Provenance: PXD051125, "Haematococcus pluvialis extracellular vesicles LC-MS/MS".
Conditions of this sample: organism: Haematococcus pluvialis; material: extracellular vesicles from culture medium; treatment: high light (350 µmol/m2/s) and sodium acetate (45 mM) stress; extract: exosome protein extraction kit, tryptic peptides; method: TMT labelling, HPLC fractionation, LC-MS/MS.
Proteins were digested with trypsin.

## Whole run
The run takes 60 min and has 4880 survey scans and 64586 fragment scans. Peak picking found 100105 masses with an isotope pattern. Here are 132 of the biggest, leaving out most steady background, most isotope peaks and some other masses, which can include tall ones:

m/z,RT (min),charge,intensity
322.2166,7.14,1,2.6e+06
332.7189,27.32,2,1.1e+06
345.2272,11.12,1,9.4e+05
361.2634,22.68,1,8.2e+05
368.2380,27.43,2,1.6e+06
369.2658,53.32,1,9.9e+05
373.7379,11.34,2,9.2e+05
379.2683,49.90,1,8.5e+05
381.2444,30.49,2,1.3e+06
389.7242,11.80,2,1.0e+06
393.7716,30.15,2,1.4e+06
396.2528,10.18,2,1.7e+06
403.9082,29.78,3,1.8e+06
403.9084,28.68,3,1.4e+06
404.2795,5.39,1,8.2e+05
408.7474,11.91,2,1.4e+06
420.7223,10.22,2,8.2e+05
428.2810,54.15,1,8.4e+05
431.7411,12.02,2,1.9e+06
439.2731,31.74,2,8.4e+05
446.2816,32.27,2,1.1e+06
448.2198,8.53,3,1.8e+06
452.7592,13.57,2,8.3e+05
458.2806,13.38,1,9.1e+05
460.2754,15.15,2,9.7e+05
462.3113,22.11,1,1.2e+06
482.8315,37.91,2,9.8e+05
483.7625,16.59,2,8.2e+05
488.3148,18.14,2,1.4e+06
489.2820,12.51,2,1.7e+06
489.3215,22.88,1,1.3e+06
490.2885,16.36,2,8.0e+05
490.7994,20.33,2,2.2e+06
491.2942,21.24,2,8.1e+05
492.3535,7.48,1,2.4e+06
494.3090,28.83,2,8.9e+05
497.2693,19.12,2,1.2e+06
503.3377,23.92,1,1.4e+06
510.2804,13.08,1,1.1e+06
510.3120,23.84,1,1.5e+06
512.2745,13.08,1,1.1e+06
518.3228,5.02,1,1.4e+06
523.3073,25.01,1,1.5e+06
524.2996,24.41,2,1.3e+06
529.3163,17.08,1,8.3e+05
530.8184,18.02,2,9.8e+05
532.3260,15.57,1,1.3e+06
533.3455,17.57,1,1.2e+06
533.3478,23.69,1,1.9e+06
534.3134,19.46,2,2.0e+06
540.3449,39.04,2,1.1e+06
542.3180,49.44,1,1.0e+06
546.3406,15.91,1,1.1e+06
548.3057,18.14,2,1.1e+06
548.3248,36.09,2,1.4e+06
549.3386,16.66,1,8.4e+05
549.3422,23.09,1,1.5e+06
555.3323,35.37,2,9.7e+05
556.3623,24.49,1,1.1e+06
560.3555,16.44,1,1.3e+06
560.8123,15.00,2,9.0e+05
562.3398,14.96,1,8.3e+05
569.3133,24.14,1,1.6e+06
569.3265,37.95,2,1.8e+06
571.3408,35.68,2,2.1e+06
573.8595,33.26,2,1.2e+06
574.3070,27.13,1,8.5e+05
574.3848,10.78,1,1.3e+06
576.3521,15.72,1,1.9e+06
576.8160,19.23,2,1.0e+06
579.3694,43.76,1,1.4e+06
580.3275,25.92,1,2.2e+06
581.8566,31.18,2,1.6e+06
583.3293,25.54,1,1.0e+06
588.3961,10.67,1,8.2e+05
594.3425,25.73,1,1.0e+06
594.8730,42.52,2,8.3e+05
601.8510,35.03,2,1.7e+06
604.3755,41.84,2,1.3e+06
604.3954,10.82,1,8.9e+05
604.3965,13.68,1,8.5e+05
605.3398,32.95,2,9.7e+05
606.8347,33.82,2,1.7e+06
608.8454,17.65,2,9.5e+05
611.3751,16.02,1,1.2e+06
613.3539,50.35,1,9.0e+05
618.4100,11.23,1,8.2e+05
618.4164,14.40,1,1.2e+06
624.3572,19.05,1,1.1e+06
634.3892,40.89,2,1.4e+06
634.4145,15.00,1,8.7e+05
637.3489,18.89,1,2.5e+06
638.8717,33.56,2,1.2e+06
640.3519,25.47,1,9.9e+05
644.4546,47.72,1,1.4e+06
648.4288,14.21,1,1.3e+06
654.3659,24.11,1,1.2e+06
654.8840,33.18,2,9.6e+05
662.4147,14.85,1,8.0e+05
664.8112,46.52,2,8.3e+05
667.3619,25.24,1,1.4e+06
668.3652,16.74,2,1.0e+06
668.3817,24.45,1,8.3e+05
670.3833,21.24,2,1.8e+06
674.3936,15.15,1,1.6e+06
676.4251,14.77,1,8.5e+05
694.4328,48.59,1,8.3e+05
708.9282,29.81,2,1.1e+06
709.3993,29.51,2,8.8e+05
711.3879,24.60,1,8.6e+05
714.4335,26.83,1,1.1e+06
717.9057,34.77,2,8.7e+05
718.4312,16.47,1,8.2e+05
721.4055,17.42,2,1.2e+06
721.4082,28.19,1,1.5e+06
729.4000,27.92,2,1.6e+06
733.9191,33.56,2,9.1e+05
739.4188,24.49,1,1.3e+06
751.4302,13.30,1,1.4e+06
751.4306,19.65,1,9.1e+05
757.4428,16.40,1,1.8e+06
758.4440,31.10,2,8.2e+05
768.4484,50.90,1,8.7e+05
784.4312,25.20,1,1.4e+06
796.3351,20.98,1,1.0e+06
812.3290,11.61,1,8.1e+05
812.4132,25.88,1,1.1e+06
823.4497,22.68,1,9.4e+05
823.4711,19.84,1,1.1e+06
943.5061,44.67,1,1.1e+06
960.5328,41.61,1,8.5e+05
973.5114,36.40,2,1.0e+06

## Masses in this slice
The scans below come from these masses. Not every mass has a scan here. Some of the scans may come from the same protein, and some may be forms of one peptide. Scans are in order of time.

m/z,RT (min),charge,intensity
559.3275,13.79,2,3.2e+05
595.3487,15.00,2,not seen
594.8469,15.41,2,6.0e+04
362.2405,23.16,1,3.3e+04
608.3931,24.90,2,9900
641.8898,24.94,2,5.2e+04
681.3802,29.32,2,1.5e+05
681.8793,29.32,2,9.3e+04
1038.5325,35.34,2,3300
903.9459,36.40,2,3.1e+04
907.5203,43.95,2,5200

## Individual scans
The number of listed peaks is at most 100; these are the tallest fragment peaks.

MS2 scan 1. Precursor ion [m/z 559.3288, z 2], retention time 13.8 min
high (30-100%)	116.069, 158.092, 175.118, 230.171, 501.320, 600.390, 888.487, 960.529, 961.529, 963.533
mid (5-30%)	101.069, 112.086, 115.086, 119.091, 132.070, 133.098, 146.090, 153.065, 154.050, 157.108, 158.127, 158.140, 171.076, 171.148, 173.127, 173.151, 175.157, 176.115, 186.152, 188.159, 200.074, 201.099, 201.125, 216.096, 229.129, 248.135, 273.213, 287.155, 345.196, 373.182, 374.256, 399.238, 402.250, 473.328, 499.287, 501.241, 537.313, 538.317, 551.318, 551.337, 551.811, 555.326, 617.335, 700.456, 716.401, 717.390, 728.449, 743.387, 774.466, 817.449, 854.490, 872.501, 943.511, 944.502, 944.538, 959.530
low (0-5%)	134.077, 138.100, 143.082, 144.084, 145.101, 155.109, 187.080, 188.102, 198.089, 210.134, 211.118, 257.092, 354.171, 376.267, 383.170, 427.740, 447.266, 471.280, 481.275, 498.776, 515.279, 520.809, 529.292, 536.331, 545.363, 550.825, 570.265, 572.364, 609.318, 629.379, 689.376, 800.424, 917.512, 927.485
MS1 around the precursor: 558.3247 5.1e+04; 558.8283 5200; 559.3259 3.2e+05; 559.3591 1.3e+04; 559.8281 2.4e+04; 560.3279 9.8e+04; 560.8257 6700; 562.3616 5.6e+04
Candidates, best first:
* [TMT6plex]-ATVVQSGAR	0.99
Protein: TPR_REGION domain-containing protein (HaLaN_27576, A0A6A0A996, Haematococcus lacustris)
Explained peaks: 158.09 [y1-NH3+], 175.12 [y1+], 230.17 [whole tag], 501.32 [b3+], 600.39 [b4+], 402.25 [b2+], 872.50 [b7+], 817.45 [y8+], 617.34 [y6+], 716.40 [y7+], 728.45 [b5+], 473.33 [a3+], 373.18 [y4-NH3+], 229.13 [y2-NH3+], 112.09 [imm R-NH3], 157.11 [y1-H2O+], 700.46 [a5+], 374.26 [a2+], 273.21 [a1+], 216.10 [SGA internal], 501.24 [y5-NH3+], 854.49 [b7-H2O+], 800.42 [y8-NH3+]

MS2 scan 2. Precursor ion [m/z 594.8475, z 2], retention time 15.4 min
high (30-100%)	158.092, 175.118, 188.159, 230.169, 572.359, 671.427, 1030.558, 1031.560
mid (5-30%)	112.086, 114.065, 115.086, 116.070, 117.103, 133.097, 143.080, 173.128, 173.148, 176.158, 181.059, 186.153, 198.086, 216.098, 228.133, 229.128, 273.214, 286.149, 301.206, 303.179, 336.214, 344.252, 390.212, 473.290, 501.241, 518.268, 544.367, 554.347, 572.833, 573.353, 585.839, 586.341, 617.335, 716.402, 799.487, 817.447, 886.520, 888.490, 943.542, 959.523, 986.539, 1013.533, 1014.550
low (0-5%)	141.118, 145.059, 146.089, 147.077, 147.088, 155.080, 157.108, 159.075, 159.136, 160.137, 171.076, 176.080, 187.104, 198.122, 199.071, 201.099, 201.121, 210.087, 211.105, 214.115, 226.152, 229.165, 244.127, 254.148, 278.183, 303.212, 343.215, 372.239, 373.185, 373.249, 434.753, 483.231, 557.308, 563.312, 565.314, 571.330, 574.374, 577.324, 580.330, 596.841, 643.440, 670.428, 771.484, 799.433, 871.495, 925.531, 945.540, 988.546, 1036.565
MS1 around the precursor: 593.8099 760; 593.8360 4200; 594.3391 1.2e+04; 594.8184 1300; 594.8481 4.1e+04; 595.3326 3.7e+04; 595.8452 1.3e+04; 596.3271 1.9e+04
Compared with scan 1, the neutral mass is about 71.04 Da heavier. Shared peaks include that scan's y1+, y6+, y7+ and y8+. Shifted by that mass: scan 1's b2+ to 473.29 (b3+ here), b3+ to 572.36 (b4+ here), b4+ to 671.43 (b5+ here), b5+ to 799.49 (b6+ here), b7+ to 943.54 (b8+ here).
Candidates, best first:
* [TMT6plex]-AATVVQSGAR	0.99
Protein: TPR_REGION domain-containing protein (HaLaN_27576, A0A6A0A996, Haematococcus lacustris)
Explained peaks: 175.12 [y1+], 230.17 [whole tag], 158.09 [y1-NH3+], 671.43 [b5+], 572.36 [b4+], 473.29 [b3+], 817.45 [y8+], 888.49 [y9+], 301.21 [b1+], 886.52 [b7+], 198.09 [QS-H2O internal], 586.34 [parent-NH3++], 716.40 [y7+], 229.13 [y2-NH3+], 799.49 [b6+], 112.09 [imm R-NH3], 216.10 [QS internal], 273.21 [a1+], 585.84 [parent-H2O++], 617.34 [y6+], 228.13 [VQ internal], 544.37 [a4+], 554.35 [b4-H2O+], 518.27 [y5+], 501.24 [y5-NH3+], 344.25 [a2+], 173.13 [TV-CO internal], 286.15 [y3-NH3+], 390.21 [y4+], 943.54 [b8+], 303.18 [y3+], 372.24 [b2+], 373.19 [y4-NH3+], 201.12 [TV internal], 145.06 [SG internal], 157.11 [y1-H2O+], 799.43 [y8-H2O+], 925.53 [b8-H2O+]

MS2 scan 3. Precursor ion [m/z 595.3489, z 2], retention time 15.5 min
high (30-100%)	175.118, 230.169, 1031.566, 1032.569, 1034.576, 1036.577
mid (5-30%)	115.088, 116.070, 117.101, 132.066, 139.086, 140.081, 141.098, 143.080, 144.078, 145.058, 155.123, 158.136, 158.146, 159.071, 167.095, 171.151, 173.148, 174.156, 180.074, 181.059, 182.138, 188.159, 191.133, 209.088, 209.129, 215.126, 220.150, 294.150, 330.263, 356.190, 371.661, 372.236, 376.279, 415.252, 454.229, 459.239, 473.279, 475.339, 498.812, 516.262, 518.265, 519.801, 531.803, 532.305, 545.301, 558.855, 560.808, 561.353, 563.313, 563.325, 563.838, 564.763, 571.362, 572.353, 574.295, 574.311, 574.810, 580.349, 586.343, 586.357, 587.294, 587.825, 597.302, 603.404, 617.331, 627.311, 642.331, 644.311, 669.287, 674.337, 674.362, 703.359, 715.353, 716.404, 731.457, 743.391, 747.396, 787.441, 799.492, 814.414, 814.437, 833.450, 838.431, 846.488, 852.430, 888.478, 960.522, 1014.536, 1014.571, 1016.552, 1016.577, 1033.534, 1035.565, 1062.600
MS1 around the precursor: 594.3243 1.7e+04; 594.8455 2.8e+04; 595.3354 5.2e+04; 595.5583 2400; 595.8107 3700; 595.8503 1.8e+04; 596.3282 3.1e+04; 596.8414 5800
Candidates, best first:
* [TMT6plex]-AATVVQSGAR via the M+1 peak	0.80
Protein: TPR_REGION domain-containing protein (HaLaN_27576, A0A6A0A996, Haematococcus lacustris), if the peptide is right
Explained peaks: 175.12 [y1+], 230.17 [whole tag], 586.34 [parent-NH3++], 572.35 [b4+], 518.27 [y5+], 716.40 [y7+], 888.48 [y9+], 1014.57 [b9+], 799.49 [b6+], 372.24 [b2+], 617.33 [y6+]

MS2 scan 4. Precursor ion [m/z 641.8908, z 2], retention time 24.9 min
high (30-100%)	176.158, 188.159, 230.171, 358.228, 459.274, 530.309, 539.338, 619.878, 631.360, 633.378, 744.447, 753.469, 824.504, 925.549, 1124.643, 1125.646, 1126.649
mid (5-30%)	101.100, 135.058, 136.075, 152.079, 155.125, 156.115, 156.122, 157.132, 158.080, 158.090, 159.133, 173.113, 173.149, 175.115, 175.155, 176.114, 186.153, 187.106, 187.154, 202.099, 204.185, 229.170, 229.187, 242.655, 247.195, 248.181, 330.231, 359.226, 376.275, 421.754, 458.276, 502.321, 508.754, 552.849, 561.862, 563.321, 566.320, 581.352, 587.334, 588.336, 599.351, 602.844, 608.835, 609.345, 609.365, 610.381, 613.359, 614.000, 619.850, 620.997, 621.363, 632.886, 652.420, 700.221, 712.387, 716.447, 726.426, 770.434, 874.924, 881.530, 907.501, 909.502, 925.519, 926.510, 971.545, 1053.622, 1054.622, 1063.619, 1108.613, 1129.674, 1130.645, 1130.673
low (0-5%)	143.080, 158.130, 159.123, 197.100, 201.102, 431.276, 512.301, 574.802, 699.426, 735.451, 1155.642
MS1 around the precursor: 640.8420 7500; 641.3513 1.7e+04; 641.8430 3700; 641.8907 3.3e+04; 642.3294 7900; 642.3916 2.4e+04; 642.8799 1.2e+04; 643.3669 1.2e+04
Candidates, best first:
* [TMT6plex]-QTATIYK[TMT6plex]	0.99
Protein: C2 NT-type domain-containing protein (HaLaN_00166, A0A699Y6B1, Haematococcus lacustris)
Explained peaks: 230.17 [whole tag], 358.23 [b1+], 530.31 [b3+], 539.34 [y2+], 459.27 [b2+], 744.45 [b5+], 753.47 [y4+], 824.50 [y5+], 925.55 [y6+], 631.36 [b4+], 633.38 [parent-NH3++], 632.89 [parent-H2O++], 330.23 [a1+], 376.28 [y1+], 652.42 [y3+], 907.50 [b6+], 502.32 [a3+], 716.45 [a5+], 136.08 [imm Y], 726.43 [b5-H2O+], 431.28 [a2+], 512.30 [b3-H2O+], 735.45 [y4-H2O+]

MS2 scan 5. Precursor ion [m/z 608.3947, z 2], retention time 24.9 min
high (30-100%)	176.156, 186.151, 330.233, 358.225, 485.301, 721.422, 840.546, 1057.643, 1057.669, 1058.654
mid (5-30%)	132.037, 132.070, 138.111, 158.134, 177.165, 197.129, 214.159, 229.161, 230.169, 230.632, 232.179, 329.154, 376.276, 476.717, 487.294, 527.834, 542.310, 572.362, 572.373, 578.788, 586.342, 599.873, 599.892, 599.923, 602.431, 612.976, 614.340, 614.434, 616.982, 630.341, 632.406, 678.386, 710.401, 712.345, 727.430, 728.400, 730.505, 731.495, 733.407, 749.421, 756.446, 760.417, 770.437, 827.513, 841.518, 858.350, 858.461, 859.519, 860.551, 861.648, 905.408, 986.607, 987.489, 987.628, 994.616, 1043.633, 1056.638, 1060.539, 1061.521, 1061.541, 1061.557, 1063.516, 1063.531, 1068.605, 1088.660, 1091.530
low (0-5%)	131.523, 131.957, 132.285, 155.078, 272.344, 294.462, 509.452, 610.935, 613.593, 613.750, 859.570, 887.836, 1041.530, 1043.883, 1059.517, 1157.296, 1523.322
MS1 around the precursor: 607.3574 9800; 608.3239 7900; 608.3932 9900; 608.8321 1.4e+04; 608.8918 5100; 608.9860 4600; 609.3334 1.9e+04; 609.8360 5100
Candidates, best first: none found

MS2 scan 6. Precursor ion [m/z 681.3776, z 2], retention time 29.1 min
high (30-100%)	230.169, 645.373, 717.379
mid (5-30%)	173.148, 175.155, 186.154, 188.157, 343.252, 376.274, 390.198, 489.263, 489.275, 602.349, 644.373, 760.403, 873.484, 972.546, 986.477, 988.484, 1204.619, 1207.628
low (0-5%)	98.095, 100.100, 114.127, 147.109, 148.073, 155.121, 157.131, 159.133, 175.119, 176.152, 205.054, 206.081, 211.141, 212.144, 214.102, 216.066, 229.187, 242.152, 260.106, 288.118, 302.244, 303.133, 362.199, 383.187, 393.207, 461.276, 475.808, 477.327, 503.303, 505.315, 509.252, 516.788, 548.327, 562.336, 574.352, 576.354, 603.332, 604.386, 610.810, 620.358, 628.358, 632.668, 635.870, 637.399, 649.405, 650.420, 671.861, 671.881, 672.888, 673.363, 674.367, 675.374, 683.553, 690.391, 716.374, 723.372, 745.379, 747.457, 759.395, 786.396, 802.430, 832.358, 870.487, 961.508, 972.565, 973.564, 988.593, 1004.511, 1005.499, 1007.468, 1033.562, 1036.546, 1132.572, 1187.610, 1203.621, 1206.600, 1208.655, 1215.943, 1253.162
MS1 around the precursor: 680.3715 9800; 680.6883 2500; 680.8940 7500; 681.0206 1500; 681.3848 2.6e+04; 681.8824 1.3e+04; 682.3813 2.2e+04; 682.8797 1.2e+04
Candidates, best first:
* [TMT6plex]-C[Carbamidomethyl]VLDPGDK[TMT6plex]	0.99
Protein: histidinol-phosphate transaminase (HaLaN_00562, A0A699Y9J3, Haematococcus lacustris)
Explained peaks: 230.17 [whole tag], 645.37 [y4+], 717.38 [b4+], 376.27 [y1+], 760.40 [y5+], 873.48 [y6+], 602.35 [b3+], 986.48 [b7+], 489.28 [b2+], 390.20 [b1+], 973.56 [y7+ isotope], 972.57 [y7+], 548.33 [y3+], 362.20 [a1+], 461.28 [a2+], 574.35 [a3+], 628.36 [y4-NH3+]

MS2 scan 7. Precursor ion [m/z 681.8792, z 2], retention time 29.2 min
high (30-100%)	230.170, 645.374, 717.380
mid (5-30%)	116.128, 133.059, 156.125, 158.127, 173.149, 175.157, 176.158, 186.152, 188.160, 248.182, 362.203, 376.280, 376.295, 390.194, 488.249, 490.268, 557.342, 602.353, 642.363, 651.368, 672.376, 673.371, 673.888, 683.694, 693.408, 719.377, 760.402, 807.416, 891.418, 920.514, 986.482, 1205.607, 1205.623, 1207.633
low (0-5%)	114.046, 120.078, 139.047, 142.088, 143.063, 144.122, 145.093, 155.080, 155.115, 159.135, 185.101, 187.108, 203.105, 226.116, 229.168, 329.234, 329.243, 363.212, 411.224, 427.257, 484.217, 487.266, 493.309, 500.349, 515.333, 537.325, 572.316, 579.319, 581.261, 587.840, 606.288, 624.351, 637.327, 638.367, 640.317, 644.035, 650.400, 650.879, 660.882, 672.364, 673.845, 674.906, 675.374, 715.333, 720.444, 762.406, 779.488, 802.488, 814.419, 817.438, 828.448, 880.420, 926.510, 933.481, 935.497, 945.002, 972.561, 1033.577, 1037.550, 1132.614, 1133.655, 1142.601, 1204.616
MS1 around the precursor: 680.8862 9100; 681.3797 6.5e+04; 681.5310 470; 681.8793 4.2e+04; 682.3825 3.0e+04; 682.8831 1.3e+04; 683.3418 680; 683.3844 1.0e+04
Candidates, best first:
* [TMT6plex]-C[Carbamidomethyl]VLDPGDK[TMT6plex] via the M+1 peak	0.85
Protein: histidinol-phosphate transaminase (HaLaN_00562, A0A699Y9J3, Haematococcus lacustris)
Explained peaks: 645.37 [y4+], 230.17 [whole tag], 717.38 [b4+], 602.35 [b3+], 760.40 [y5+], 390.19 [b1+], 986.48 [b7+], 672.38 [parent-H2O++], 376.28 [y1+], 362.20 [a1+], 814.42 [b5+], 972.56 [y7+]

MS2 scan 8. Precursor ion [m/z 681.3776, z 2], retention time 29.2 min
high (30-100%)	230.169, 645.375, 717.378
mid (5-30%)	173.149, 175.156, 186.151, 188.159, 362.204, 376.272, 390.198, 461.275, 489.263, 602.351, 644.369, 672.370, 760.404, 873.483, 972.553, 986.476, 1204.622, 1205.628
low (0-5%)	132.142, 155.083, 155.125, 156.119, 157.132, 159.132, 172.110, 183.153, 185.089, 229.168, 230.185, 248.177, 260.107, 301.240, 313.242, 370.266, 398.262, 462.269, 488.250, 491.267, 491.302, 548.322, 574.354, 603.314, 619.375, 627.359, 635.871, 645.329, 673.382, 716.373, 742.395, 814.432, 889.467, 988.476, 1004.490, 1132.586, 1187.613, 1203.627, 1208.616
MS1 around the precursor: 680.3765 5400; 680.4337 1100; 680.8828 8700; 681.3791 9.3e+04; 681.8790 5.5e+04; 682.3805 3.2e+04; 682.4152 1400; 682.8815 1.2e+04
Same precursor as scan 6 and at about the same time. Shared peaks include that scan's b4+, b7+, y1+, y3+, y4+, y5+, y6+ and y7+.
Candidates, best first:
* [TMT6plex]-C[Carbamidomethyl]VLDPGDK[TMT6plex]	0.98
Protein: histidinol-phosphate transaminase (HaLaN_00562, A0A699Y9J3, Haematococcus lacustris)
Explained peaks: 645.38 [y4+], 717.38 [b4+], 230.17 [whole tag], 489.26 [b2+], 376.27 [y1+], 390.20 [b1+], 760.40 [y5+], 986.48 [b7+], 602.35 [b3+], 873.48 [y6+], 972.55 [y7+], 362.20 [a1+], 672.37 [parent-H2O++], 461.28 [a2+], 548.32 [y3+], 491.30 [y2+], 574.35 [a3+], 814.43 [b5+], 627.36 [y4-H2O+], 742.40 [y5-H2O+]

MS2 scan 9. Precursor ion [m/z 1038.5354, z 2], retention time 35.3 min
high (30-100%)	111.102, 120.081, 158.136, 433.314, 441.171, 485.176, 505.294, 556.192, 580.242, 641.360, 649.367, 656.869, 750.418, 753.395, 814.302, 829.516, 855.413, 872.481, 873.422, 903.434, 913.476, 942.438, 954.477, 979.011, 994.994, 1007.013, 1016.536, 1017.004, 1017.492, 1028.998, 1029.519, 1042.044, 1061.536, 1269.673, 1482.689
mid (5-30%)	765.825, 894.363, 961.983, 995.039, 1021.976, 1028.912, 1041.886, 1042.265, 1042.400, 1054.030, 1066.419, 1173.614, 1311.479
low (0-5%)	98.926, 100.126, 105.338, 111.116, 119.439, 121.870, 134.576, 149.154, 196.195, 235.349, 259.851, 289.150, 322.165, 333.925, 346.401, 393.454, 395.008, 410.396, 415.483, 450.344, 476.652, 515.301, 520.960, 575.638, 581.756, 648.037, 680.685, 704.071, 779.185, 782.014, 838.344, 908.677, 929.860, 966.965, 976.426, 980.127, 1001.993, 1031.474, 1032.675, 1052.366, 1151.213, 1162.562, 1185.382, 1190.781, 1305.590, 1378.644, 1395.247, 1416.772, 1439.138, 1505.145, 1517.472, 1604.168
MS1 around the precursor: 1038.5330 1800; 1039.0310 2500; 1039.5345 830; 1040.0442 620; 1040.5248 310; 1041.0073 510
Candidates, best first:
* [TMT6plex]-ENTSQNLFYTSEGK[TMT6plex]	0.30
Protein: WD_REPEATS_REGION domain-containing protein (HaLaN_07346, A0A699YP95, Haematococcus lacustris), if the peptide is right
Explained peaks: 649.37 [y4+], 120.08 [imm F], 903.43 [b6+], 750.42 [y5+], 1269.67 [y9-H2O+], 1016.54 [b7+], 913.48 [y6+], 1029.52 [parent-H2O++], 1173.61 [y8+]

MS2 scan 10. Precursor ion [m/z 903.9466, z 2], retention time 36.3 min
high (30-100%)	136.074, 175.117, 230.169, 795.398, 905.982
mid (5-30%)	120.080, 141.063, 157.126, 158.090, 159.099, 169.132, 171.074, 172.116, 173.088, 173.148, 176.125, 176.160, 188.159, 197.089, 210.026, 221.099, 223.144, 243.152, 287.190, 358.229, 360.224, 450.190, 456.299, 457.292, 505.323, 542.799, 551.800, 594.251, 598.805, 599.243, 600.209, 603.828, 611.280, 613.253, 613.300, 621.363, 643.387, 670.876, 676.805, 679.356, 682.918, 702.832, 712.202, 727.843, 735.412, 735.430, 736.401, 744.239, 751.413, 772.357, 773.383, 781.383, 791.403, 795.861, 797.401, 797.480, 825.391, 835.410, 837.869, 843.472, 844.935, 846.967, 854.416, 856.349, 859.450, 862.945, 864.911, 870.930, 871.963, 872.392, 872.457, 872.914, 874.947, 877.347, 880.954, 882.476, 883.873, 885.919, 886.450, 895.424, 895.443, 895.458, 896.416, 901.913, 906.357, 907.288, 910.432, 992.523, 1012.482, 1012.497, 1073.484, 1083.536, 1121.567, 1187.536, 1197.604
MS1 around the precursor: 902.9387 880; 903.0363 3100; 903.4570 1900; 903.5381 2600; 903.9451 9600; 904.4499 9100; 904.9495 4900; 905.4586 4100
Candidates, best first:
* [TMT6plex]-GAVYNYDAIGSYER	0.99
Protein: Proteasome subunit beta (HaLaN_22779, A0A6A0A409, Haematococcus lacustris)
Explained peaks: 175.12 [y1+], 795.40 [y7+], 136.07 [imm Y], 230.17 [whole tag], 457.29 [b3+], 1083.54 [b8+], 158.09 [y1-NH3+], 594.25 [y5-NH3+], 1187.54 [y10+], 895.42 [parent-NH3++], 611.28 [y5+], 287.19 [b1+], 450.19 [y3-NH3+], 1012.50 [b7+], 910.43 [y8+], 1073.48 [y9+], 358.23 [b2+]

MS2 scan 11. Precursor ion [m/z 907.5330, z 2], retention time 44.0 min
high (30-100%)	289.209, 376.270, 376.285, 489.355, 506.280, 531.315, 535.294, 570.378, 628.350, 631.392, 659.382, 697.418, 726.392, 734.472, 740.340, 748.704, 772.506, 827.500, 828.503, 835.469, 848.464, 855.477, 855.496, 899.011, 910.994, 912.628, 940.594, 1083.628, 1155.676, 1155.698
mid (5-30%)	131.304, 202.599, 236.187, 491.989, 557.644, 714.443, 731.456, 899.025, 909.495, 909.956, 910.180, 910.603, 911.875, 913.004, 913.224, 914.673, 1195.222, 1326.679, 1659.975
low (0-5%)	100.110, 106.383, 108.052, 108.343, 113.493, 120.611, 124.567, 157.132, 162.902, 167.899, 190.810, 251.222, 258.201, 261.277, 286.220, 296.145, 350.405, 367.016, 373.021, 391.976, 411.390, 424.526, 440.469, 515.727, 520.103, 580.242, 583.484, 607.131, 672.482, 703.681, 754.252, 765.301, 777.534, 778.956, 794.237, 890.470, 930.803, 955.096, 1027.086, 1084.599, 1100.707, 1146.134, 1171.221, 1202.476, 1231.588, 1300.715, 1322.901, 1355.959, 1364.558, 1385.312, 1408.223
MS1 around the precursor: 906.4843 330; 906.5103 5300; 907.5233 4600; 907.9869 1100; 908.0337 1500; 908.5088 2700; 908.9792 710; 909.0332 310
Candidates, best first:
* [TMT6plex]-GLMQPVLDNQLK[TMT6plex]	0.98
Protein: Proteasome subunit beta (HaLaN_22779, A0A6A0A409, Haematococcus lacustris)
Explained peaks: 531.32 [b3+], 1155.70 [y8+], 659.38 [b4+], 855.50 [b6+], 376.27 [y1+], 827.50 [a6+], 489.36 [y2+], 1083.63 [b8+], 731.46 [y4+], 714.44 [y4-NH3+], 899.03 [parent-NH3++]

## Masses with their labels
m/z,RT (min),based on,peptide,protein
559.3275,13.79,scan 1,[TMT6plex]-ATVVQSGAR,TPR_REGION domain-containing protein (A0A6A0A996)
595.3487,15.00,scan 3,[TMT6plex]-AATVVQSGAR via the M+1 peak (uncertain),"TPR_REGION domain-containing protein (A0A6A0A996), if the peptide is right"
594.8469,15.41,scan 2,[TMT6plex]-AATVVQSGAR,TPR_REGION domain-containing protein (A0A6A0A996)
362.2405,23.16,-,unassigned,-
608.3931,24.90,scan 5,unassigned,-
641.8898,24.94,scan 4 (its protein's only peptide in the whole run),[TMT6plex]-QTATIYK[TMT6plex],C2 NT-type domain-containing protein (A0A699Y6B1) (rests on one peptide)
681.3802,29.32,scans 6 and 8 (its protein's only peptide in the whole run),[TMT6plex]-C[Carbamidomethyl]VLDPGDK[TMT6plex],histidinol-phosphate transaminase (A0A699Y9J3) (rests on one peptide)
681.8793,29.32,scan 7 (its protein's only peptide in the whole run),[TMT6plex]-C[Carbamidomethyl]VLDPGDK[TMT6plex] via the M+1 peak,histidinol-phosphate transaminase (A0A699Y9J3) (rests on one peptide)
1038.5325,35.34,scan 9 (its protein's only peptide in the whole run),[TMT6plex]-ENTSQNLFYTSEGK[TMT6plex] (only a guess),"WD_REPEATS_REGION domain-containing protein (A0A699YP95), if the peptide is right (rests on one peptide)"
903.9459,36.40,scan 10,[TMT6plex]-GAVYNYDAIGSYER,Proteasome subunit beta (A0A6A0A409)
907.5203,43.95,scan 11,[TMT6plex]-GLMQPVLDNQLK[TMT6plex],Proteasome subunit beta (A0A6A0A409)

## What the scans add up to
- Scans 1 and 2: 2 peptides of TPR_REGION domain-containing protein (HaLaN_27576, A0A6A0A996, Haematococcus lacustris). These scans cover residues 118-127 of its 161 residues. Scan 3 may belong here too.
- Scans 10 and 11: 2 peptides of Proteasome subunit beta (HaLaN_22779, A0A6A0A409, Haematococcus lacustris). These scans cover residues 118-131 and 142-153 of its 347 residues.